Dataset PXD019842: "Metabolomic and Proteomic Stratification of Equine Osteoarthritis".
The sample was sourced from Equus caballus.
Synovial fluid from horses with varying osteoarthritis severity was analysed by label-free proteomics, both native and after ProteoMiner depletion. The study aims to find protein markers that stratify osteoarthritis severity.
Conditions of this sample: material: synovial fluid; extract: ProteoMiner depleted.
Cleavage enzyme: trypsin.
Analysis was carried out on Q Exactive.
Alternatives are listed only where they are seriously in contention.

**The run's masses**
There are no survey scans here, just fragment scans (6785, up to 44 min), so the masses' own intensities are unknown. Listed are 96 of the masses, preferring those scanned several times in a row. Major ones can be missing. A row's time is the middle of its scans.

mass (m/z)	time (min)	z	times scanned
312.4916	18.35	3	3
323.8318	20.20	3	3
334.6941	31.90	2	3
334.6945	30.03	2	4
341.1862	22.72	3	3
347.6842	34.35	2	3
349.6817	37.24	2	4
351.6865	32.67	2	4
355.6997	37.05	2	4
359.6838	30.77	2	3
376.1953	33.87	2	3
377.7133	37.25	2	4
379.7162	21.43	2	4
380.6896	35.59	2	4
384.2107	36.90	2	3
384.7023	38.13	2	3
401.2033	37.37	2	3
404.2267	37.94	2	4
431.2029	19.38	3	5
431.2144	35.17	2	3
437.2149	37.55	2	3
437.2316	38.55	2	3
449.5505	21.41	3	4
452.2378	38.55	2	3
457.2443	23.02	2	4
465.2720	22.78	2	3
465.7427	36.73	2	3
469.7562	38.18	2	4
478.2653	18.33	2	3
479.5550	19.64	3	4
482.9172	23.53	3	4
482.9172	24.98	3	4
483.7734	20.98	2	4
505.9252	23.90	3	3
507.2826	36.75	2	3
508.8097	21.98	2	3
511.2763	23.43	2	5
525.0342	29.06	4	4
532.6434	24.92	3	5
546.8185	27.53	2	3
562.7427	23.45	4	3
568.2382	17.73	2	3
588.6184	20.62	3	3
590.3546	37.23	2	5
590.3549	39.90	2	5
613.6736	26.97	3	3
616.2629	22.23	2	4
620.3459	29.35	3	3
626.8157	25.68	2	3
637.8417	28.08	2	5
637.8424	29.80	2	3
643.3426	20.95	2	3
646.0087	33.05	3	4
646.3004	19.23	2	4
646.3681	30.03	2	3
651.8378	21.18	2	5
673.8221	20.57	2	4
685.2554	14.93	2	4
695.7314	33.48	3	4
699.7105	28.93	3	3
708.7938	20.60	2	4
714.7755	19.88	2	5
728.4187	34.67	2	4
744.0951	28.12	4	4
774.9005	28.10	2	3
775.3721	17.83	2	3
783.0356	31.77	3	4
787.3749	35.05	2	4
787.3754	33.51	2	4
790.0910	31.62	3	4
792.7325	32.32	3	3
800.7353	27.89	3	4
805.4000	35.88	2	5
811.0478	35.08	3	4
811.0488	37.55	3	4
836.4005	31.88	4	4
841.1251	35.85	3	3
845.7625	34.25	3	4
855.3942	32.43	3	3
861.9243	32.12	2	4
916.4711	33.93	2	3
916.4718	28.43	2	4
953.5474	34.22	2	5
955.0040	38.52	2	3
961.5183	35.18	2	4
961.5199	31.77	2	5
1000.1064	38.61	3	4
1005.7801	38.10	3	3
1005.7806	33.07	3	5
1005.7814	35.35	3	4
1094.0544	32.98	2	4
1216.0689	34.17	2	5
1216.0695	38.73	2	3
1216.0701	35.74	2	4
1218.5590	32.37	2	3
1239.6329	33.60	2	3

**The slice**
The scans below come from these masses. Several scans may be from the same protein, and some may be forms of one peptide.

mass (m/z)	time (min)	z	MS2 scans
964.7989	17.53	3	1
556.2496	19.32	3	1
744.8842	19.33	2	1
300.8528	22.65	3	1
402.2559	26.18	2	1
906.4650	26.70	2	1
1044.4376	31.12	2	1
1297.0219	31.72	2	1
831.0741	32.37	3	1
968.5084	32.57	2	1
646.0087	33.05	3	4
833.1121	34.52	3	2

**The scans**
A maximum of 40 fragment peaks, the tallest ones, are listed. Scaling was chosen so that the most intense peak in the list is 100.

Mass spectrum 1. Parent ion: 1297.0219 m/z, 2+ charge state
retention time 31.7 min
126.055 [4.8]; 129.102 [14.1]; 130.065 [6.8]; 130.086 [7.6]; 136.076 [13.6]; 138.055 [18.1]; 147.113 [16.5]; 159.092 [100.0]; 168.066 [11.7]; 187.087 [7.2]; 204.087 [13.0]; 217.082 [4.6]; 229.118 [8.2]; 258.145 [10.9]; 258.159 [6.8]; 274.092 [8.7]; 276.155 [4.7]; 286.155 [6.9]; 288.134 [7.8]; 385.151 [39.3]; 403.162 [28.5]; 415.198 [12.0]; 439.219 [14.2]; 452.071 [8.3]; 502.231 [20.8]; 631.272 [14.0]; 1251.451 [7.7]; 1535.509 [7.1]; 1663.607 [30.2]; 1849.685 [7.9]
Labelled peaks:
| m/z | ion |
|---|---|
| 147.113 | y1 |
| 276.155 | y2 |
| 439.219 | y3 |
| 1251.451 | y9 |
| 1663.607 | y13 |
| 1849.685 | y14 |
| 217.082 | b2 |
| 403.162 | b3 |
| 502.231 | b4 |
| 631.272 | b5 |
| 129.102 | y1-H2O |
| 130.086 | y1-NH3 |
| 258.145 | y2-H2O |
| 385.151 | b3-H2O |
| 229.118 | int VE |
| 258.159 | int WV-CO |
| 286.155 | int WV |
| 288.134 | int TW |
| 415.198 | int WVE |
| 136.076 | Imm-Y |
| 159.092 | Imm-W |
Best hit: DTWVELWPEADEC[Carbamidomethyl]QDEEYEK with a sodium ion in place of a proton (+21.982 Da); the site is not settled
Confidence: fairly high, 90%

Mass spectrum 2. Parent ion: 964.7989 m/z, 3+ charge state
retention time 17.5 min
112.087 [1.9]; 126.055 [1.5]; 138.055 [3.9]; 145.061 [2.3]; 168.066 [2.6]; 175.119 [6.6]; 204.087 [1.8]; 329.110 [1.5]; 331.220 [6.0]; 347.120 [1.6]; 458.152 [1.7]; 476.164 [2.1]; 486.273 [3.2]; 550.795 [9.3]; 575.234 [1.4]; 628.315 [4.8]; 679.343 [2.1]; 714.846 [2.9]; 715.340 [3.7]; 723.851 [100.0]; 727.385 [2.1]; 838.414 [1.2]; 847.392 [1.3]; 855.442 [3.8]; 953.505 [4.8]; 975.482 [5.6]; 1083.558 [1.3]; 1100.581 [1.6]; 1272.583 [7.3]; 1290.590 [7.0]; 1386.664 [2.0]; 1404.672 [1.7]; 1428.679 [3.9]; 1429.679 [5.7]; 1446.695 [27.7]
Labelled peaks:
| m/z | ion |
|---|---|
| 1100.581 | y10 |
| 550.795 | y10++ |
| 855.442 | b9 |
| 1446.695 | b14 |
| 723.851 | b14++ |
| 1083.558 | y10-NH3 |
| 838.414 | b9-NH3 |
| 1428.679 | b14-H2O |
| 1429.679 | b14-NH3 |
| 714.846 | b14-H2O++ |
| 715.340 | b14-NH3++ |
| 112.087 | Imm-R-NH3 |
Best hit: [Acetyl]-AAVSEGAVKSTC[Carbamidomethyl]RSWC[Carbamidomethyl]GHPSSFLLDK
Confidence: very low, 35%

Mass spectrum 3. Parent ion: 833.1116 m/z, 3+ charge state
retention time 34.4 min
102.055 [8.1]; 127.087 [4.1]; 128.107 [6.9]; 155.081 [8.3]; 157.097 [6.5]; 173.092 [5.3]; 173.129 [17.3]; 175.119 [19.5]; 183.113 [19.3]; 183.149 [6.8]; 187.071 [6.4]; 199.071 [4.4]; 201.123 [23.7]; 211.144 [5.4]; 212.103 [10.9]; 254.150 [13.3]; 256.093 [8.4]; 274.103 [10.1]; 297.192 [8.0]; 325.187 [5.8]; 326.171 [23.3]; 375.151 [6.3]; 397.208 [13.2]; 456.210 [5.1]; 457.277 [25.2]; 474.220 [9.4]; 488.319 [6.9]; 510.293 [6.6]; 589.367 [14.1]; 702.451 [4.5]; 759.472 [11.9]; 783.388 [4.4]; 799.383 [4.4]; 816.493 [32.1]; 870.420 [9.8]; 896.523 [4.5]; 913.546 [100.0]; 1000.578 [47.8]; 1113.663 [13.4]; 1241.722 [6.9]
Labelled peaks:
| m/z | ion |
|---|---|
| 175.119 | y1 |
| 488.319 | y4 |
| 589.367 | y5 |
| 702.451 | y6 |
| 759.472 | y7 |
| 816.493 | y8 |
| 913.546 | y9 |
| 457.277 | y9++ |
| 1000.578 | y10 |
| 1113.663 | y11 |
| 1241.722 | y13 |
| 201.123 | b2 |
| 474.220 | b5 |
| 799.383 | b8 |
| 870.420 | b9 |
| 896.523 | y9-NH3 |
| 183.113 | b2-H2O |
| 254.150 | b3-H2O |
| 456.210 | b5-H2O |
| 173.129 | a2 |
| 127.087 | int PG-CO |
| 155.081 | int PG |
| 173.092 | int TA |
| 183.149 | int PL-CO |
| 187.071 | int DA |
| 211.144 | int PL |
| 212.103 | int PGG |
| 256.093 | int ASD-H2O |
| 274.103 | int ASD |
| 325.187 | int PGGL |
| 326.171 | int DPL |
| 375.151 | int TASD |
| 397.208 | int PLDA |
| 510.293 | int PLDAL |
| 102.055 | Imm-E |
Best hit: VTASDPLDALGSEGALSPGGLTSLLR
Confidence: high, 99%

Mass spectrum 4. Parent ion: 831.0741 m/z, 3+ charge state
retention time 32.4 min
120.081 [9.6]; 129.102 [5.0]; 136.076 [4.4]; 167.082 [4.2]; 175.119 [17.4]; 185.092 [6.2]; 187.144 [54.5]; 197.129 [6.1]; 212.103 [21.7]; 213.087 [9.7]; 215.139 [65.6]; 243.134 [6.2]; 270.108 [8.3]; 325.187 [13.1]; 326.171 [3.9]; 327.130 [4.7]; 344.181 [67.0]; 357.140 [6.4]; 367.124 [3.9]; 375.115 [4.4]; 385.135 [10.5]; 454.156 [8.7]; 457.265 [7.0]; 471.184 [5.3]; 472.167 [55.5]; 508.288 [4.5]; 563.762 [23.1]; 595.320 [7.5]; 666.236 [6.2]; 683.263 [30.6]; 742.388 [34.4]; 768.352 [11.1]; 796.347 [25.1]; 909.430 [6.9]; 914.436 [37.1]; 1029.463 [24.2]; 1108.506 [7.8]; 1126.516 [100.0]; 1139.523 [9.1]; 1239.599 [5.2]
Labelled peaks:
| m/z | ion |
|---|---|
| 175.119 | y1 |
| 508.288 | y4 |
| 595.320 | y5 |
| 742.388 | y6 |
| 914.436 | y8 |
| 1029.463 | y9 |
| 1126.516 | y10 |
| 563.762 | y10++ |
| 1239.599 | y11 |
| 215.139 | b2 |
| 344.181 | b3 |
| 457.265 | b4 |
| 1139.523 | b11 |
| 1108.506 | y10-H2O |
| 197.129 | b2-H2O |
| 326.171 | b3-H2O |
| 909.430 | b9-H2O |
| 187.144 | a2 |
| 185.092 | int DP-CO |
| 213.087 | int DP |
| 243.134 | int LE |
| 270.108 | int PDG |
| 385.135 | int PDGD |
| 471.184 | int PGNSD |
| 120.081 | Imm-F |
Best hit: TLEIPGNSDPN[Deamidated]IIPDGDFSSFVR
Confidence: fairly high, 85%
Other contenders: TLEIPGN[Deamidated]SDPNIIPDGDFSSFVR - very low, 10%
These differ only in where the modification sits.

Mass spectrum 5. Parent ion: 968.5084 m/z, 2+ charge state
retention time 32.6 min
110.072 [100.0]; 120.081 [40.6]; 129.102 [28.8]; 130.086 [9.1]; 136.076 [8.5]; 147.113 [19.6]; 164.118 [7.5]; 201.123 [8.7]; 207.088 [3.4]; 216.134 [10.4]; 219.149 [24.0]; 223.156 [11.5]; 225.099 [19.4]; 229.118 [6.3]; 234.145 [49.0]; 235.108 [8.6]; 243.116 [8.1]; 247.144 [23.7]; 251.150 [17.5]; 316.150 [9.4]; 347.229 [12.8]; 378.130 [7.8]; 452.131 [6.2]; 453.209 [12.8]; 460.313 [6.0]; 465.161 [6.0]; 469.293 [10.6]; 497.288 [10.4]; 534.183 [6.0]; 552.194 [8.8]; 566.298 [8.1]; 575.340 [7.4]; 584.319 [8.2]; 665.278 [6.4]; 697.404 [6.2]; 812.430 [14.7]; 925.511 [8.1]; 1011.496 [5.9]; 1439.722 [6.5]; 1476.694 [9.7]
Labelled peaks:
| m/z | ion |
|---|---|
| 147.113 | y1 |
| 234.145 | y2 |
| 347.229 | y3 |
| 460.313 | y4 |
| 575.340 | y5 |
| 1011.496 | y9 |
| 1439.722 | y13 |
| 247.144 | b2 |
| 497.288 | b4 |
| 584.319 | b5 |
| 697.404 | b6 |
| 812.430 | b7 |
| 925.511 | b8 |
| 1476.694 | b13 |
| 129.102 | y1-H2O |
| 130.086 | y1-NH3 |
| 216.134 | y2-H2O |
| 219.149 | a2 |
| 469.293 | a4 |
| 201.123 | int SL |
| 207.088 | int HS-H2O |
| 223.156 | int LH-CO |
| 225.099 | int HS |
| 229.118 | int LD |
| 235.108 | int SF |
| 251.150 | int LH |
| 316.150 | int SLD |
| 378.130 | int FDD |
| 453.209 | int HSLD |
| 465.161 | int SFDD |
| 110.072 | Imm-H |
| 120.081 | Imm-F |
Best hit: VFLHSLDISSFDDLISK
Confidence: high, 99%

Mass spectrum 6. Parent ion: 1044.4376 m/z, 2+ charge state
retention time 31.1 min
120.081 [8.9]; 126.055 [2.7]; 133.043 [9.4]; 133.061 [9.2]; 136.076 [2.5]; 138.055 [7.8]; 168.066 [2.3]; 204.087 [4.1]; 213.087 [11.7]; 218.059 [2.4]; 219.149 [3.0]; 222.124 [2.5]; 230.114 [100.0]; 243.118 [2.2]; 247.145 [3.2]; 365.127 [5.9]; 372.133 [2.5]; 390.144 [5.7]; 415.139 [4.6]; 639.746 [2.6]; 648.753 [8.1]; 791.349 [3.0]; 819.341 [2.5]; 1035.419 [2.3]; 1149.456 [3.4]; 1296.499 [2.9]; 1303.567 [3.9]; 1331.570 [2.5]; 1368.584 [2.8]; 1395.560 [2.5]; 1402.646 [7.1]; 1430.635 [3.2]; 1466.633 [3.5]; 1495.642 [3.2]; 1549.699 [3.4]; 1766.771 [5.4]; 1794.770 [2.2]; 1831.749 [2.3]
Labelled peaks:
| m/z | ion |
|---|---|
| 133.061 | y1 |
| 230.114 | y2 |
| 390.144 | y3 |
| 415.139 | b3 |
| 819.341 | b7 |
| 1035.419 | b9 |
| 1149.456 | b10 |
| 1296.499 | b11 |
| 648.753 | b11++ |
| 1395.560 | b12 |
| 213.087 | y2-NH3 |
| 372.133 | y3-H2O |
| 639.746 | b11-H2O++ |
| 1331.570 | b12-CH4SO |
| 1430.635 | b13-CH4SO |
| 791.349 | a7 |
| 218.059 | int GC[Carbamidomethyl] |
| 219.149 | int VF-CO |
| 247.145 | int VF |
| 365.127 | int FGC[Carbamidomethyl] |
| 120.081 | Imm-F |
| 133.043 | Imm-C(cam) |
Best hit: C[Pyro-carbamidomethyl]RDLGSFSENM[Oxidation]VVFGC[Carbamidomethyl]PN
Confidence: medium, 70%

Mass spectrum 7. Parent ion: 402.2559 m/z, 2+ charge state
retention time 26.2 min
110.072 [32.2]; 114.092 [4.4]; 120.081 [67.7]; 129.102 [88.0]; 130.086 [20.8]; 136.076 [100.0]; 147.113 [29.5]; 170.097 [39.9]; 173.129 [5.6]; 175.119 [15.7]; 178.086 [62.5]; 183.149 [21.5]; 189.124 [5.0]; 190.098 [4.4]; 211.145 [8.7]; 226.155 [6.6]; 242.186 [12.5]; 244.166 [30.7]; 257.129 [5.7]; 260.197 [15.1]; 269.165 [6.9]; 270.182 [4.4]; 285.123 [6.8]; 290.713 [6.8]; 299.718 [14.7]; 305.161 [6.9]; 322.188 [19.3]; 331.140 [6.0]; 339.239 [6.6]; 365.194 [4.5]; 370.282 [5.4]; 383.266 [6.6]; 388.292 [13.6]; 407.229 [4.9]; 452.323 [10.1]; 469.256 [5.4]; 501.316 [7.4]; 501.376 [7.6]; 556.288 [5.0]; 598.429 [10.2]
Labelled peaks: nothing assigned
Best hit: unknown

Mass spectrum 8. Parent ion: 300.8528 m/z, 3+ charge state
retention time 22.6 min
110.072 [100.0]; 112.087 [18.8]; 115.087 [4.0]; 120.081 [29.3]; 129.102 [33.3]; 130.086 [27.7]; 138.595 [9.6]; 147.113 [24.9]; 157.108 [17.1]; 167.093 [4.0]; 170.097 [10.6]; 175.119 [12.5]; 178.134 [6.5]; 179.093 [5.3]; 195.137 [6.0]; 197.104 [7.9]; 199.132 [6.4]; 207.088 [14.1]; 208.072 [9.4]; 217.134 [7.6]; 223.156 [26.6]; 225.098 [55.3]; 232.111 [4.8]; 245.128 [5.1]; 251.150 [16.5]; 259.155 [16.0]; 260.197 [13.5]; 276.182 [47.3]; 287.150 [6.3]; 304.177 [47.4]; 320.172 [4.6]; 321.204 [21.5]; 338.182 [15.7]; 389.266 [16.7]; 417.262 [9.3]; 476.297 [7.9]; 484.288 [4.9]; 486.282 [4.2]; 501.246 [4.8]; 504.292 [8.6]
Labelled peaks:
| m/z | ion |
|---|---|
| 147.113 | y1 |
| 260.197 | y2 |
| 199.132 | y3++ |
| 484.288 | y4 |
| 304.177 | b2 |
| 417.262 | b3 |
| 504.292 | b4 |
| 129.102 | y1-H2O |
| 130.086 | y1-NH3 |
| 287.150 | b2-NH3 |
| 486.282 | b4-H2O |
| 276.182 | a2 |
| 389.266 | a3 |
| 476.297 | a4 |
| 197.104 | int SH-CO |
| 207.088 | int SH-H2O |
| 223.156 | int HI-CO |
| 225.098 | int SH |
| 251.150 | int HI |
| 320.172 | int ISH-H2O |
| 338.182 | int ISH |
| 110.072 | Imm-H |
| 112.087 | Imm-R-NH3 |
| 120.081 | Imm-F |
Best hit: RFISHIK
Confidence: high, 99%

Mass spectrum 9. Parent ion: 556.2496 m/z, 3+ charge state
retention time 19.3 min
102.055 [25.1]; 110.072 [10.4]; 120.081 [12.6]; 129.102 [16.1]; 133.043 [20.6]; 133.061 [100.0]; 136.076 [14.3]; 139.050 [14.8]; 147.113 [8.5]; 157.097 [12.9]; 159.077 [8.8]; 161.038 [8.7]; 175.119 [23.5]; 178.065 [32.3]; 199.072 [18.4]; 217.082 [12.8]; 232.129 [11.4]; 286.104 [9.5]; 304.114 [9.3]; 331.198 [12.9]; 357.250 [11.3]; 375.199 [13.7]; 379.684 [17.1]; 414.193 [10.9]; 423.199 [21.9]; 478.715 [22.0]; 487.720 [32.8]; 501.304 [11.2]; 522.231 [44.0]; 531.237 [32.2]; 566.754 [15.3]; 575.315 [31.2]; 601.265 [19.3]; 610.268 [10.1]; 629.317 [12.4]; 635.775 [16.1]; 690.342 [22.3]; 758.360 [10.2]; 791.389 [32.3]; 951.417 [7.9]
Labelled peaks:
| m/z | ion |
|---|---|
| 133.061 | y1 |
| 232.129 | y2 |
| 629.317 | b5 |
| 758.360 | b6 |
| 379.684 | b6++ |
| 423.199 | b7++ |
| 487.720 | b8++ |
| 531.237 | b9++ |
| 566.754 | b10++ |
| 610.268 | b11++ |
| 414.193 | b7-H2O++ |
| 478.715 | b8-H2O++ |
| 522.231 | b9-H2O++ |
| 601.265 | b11-H2O++ |
| 159.077 | int SA |
| 199.072 | int ES-H2O |
| 217.082 | int ES |
| 286.104 | int SES-H2O |
| 304.114 | int SES |
| 102.055 | Imm-E |
| 110.072 | Imm-H |
| 120.081 | Imm-F |
Best hit: FRTSHESESASSEVN
Confidence: high, 99%

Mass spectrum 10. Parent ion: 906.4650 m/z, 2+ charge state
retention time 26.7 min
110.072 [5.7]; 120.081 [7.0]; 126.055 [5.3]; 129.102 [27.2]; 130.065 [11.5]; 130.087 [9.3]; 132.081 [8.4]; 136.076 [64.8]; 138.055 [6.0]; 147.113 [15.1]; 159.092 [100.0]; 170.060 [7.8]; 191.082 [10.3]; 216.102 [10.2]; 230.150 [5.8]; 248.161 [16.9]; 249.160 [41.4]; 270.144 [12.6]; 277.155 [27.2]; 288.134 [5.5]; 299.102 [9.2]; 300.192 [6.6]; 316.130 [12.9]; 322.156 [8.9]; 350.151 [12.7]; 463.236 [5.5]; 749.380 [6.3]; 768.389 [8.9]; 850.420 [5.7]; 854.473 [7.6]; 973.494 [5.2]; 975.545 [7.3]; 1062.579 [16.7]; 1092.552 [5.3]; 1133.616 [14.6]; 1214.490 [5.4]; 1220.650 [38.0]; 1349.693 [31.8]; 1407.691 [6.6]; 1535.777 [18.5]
Labelled peaks:
| m/z | ion |
|---|---|
| 147.113 | y1 |
| 248.161 | y2 |
| 749.380 | y6 |
| 975.545 | y8 |
| 1062.579 | y9 |
| 1133.616 | y10 |
| 1220.650 | y11 |
| 1349.693 | y12 |
| 1535.777 | y13 |
| 768.389 | y13++ |
| 277.155 | b2 |
| 463.236 | b3 |
| 129.102 | y1-H2O |
| 130.087 | y1-NH3 |
| 230.150 | y2-H2O |
| 249.160 | a2 |
| 288.134 | int WE-CO |
| 316.130 | int WE |
| 322.156 | int YW-CO |
| 350.151 | int YW |
| 136.076 | Imm-Y |
| 159.092 | Imm-W |
Best hit: IYWESASLLRSEETK
Confidence: high, 99%

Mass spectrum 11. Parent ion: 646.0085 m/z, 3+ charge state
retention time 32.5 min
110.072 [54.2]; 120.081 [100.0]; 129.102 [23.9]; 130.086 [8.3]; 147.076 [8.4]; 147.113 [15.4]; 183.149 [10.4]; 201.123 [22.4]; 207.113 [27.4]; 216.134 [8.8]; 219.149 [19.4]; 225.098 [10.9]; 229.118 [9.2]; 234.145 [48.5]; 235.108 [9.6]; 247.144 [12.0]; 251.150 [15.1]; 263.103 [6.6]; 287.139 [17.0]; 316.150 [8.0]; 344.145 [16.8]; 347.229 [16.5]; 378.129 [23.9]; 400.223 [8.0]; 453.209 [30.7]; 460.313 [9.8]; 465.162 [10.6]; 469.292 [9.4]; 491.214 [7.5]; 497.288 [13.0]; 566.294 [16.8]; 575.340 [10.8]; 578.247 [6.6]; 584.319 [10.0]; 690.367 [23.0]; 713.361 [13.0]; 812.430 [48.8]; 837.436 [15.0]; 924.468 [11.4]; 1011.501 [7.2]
Same neutral mass as scan 5, at another charge and at about the same time. Recurring here: that scan's b5, b7, y1, y2, y3, y4, y5 and y9.
Labelled peaks:
| m/z | ion |
|---|---|
| 147.113 | y1 |
| 234.145 | y2 |
| 347.229 | y3 |
| 460.313 | y4 |
| 575.340 | y5 |
| 690.367 | y6 |
| 837.436 | y7 |
| 924.468 | y8 |
| 1011.501 | y9 |
| 247.144 | b2 |
| 497.288 | b4 |
| 584.319 | b5 |
| 812.430 | b7 |
| 129.102 | y1-H2O |
| 130.086 | y1-NH3 |
| 216.134 | y2-H2O |
| 219.149 | a2 |
| 469.292 | a4 |
| 201.123 | int SL |
| 207.113 | int SF-CO |
| 225.098 | int HS |
| 229.118 | int LD |
| 235.108 | int SF |
| 251.150 | int LH |
| 263.103 | int FD |
| 316.150 | int SLD |
| 344.145 | int DDL |
| 378.129 | int FDD |
| 453.209 | int HSLD |
| 465.162 | int SFDD |
| 491.214 | int FDDL |
| 110.072 | Imm-H |
| 120.081 | Imm-F |
Best hit: VFLHSLDISSFDDLISK
Confidence: high, 99%

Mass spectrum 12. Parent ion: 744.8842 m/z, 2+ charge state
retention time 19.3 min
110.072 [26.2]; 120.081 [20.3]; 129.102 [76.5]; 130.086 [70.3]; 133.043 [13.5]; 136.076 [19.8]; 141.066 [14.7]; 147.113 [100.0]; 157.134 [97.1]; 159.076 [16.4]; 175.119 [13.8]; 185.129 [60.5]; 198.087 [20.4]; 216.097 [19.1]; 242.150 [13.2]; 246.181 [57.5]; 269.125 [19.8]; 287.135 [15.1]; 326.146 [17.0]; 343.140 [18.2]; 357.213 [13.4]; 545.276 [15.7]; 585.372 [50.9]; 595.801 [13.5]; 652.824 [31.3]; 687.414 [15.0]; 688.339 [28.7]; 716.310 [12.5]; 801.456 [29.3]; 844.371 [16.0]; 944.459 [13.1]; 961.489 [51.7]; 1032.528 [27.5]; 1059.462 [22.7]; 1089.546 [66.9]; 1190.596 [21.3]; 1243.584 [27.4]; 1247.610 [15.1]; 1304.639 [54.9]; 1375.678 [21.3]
Labelled peaks:
| m/z | ion |
|---|---|
| 147.113 | y1 |
| 246.181 | y2 |
| 687.414 | y6 |
| 801.456 | y7 |
| 961.489 | y8 |
| 1032.528 | y9 |
| 1089.546 | y10 |
| 545.276 | y10++ |
| 1190.596 | y11 |
| 595.801 | y11++ |
| 1247.610 | y12 |
| 1304.639 | y13 |
| 652.824 | y13++ |
| 1375.678 | y14 |
| 688.339 | y14++ |
| 185.129 | b2 |
| 242.150 | b3 |
| 1243.584 | b13 |
| 129.102 | y1-H2O |
| 130.086 | y1-NH3 |
| 357.213 | y3-H2O |
| 944.459 | y8-NH3 |
| 157.134 | a2 |
| 141.066 | int GT-H2O |
| 159.076 | int GT |
| 198.087 | int GGT-H2O |
| 216.097 | int GGT |
| 287.135 | int AGGT |
| 133.043 | Imm-C(cam) |
Best hit: LAGGTGAC[Carbamidomethyl]NGRVEVK
Confidence: high, 99%

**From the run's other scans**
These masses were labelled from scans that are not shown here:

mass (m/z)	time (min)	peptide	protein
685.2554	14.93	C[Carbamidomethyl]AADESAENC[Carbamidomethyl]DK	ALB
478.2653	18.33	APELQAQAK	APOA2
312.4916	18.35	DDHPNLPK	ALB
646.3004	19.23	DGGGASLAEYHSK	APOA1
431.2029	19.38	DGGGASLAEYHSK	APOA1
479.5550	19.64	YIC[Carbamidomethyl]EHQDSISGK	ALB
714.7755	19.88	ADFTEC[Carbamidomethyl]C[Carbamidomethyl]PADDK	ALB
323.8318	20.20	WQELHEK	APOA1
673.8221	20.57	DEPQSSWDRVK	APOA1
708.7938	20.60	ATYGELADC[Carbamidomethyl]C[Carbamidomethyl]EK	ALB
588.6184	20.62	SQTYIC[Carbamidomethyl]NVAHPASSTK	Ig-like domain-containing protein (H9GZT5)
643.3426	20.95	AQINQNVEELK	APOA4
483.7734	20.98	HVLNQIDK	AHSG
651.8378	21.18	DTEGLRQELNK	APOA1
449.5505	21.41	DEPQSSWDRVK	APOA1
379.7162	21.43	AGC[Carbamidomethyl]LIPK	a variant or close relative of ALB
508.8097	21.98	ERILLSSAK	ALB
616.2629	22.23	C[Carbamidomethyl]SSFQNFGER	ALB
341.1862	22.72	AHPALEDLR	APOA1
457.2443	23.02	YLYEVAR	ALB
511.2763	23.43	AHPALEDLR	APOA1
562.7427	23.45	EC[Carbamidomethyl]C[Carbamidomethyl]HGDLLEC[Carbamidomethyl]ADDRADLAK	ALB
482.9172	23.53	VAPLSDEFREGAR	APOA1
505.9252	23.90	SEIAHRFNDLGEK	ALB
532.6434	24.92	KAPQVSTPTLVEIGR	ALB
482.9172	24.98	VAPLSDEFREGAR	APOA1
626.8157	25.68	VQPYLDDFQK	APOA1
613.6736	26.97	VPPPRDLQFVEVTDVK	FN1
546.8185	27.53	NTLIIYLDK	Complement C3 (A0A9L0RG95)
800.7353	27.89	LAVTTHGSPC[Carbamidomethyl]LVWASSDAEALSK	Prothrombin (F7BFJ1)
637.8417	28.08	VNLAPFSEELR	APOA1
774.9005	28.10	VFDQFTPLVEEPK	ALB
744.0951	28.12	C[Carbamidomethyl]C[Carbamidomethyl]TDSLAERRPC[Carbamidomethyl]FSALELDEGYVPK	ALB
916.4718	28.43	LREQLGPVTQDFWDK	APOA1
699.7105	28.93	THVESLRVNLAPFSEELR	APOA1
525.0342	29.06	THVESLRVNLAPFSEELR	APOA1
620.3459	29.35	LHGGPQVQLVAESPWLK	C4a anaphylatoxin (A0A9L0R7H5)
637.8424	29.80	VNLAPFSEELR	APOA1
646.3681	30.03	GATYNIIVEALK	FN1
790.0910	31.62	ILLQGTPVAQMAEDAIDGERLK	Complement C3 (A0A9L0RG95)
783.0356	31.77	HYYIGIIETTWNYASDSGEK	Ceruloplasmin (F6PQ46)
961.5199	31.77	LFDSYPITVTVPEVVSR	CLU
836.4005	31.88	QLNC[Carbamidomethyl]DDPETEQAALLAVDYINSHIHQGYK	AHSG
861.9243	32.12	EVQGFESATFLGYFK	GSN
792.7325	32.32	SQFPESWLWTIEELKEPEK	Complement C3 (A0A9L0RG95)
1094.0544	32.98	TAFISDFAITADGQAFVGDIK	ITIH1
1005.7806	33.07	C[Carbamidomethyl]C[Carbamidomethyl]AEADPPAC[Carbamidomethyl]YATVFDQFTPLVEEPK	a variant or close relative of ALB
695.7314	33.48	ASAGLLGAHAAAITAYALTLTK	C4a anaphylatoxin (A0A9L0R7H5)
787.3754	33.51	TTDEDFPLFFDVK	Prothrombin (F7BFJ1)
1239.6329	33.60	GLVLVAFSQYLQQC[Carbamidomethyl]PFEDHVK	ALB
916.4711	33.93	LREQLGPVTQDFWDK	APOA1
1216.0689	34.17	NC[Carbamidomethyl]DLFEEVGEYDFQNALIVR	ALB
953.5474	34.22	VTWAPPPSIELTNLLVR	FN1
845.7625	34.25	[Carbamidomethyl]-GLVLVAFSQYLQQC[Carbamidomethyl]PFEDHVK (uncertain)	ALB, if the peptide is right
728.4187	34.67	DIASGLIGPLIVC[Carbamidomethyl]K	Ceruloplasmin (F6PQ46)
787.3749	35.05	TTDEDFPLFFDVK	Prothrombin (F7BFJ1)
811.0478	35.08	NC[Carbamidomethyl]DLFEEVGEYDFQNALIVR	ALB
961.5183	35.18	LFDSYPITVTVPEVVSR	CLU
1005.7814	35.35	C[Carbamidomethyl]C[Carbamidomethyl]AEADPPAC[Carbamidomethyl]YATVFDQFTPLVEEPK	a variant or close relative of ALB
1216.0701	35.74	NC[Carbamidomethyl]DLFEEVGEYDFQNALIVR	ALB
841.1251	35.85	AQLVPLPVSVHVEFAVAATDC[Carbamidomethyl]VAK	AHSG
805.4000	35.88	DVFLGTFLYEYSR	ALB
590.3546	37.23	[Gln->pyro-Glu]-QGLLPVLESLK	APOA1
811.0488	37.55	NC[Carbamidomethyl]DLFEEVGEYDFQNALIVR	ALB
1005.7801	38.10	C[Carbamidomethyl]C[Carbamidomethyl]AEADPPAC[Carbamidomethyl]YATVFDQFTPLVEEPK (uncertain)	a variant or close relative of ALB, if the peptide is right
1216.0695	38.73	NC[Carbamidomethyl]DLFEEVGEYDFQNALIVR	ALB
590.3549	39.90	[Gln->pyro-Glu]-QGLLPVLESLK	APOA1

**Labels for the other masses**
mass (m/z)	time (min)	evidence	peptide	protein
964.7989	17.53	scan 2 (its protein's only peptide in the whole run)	[Acetyl]-AAVSEGAVKSTC[Carbamidomethyl]RSWC[Carbamidomethyl]GHPSSFLLDK (only a guess)	BICC1, if the peptide is right (rests on one peptide)
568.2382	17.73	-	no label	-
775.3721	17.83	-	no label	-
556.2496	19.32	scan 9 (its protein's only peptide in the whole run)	FRTSHESESASSEVN	SPP1 (rests on one peptide)
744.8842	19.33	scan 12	LAGGTGAC[Carbamidomethyl]NGRVEVK	CD5L
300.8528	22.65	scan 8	RFISHIK	Complement C3 (A0A9L0RG95)
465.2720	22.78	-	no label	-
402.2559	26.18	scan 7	no label	-
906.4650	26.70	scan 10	IYWESASLLRSEETK	Complement C3 (A0A9L0RG95)
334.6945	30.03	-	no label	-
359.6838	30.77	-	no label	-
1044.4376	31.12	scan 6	C[Pyro-carbamidomethyl]RDLGSFSENM[Oxidation]VVFGC[Carbamidomethyl]PN (uncertain)	Complement C3 (A0A9L0RG95), if the peptide is right
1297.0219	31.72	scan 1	DTWVELWPEADEC[Carbamidomethyl]QDEEYEK, carrying a sodium ion in place of a proton (+21.982 Da) at an undetermined site	Complement C3 (A0A9L0RG95)
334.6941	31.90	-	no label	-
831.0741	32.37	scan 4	TLEIPGNSDPN[Deamidated]IIPDGDFSSFVR (site uncertain)	C4a anaphylatoxin (A0A9L0R7H5)
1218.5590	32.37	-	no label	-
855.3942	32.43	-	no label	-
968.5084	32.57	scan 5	VFLHSLDISSFDDLISK	BPIFA2
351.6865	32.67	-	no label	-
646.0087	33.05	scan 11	VFLHSLDISSFDDLISK	BPIFA2
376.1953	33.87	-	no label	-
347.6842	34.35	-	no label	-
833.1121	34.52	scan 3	VTASDPLDALGSEGALSPGGLTSLLR	C4a anaphylatoxin (A0A9L0R7H5)
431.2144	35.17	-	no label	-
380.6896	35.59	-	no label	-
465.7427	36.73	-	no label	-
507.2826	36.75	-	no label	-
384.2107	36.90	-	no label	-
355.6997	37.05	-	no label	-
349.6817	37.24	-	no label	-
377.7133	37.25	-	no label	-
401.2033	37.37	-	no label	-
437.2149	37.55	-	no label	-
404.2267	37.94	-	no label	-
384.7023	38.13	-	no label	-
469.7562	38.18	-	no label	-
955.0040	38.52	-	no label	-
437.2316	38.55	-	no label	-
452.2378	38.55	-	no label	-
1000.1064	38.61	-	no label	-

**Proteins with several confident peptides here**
- Scans 1, 8 and 10: 3 peptides of Complement C3 (C3, A0A9L0RG95). These scans cover residues 1384-1398, 1656-1662 and 1698-1717 of its 1736 residues. Scan 6 may belong here too.
- Scans 3 and 4: 2 peptides of C4a anaphylatoxin (LOC100059239, A0A9L0R7H5). These scans cover residues 957-1005 of its 1744 residues.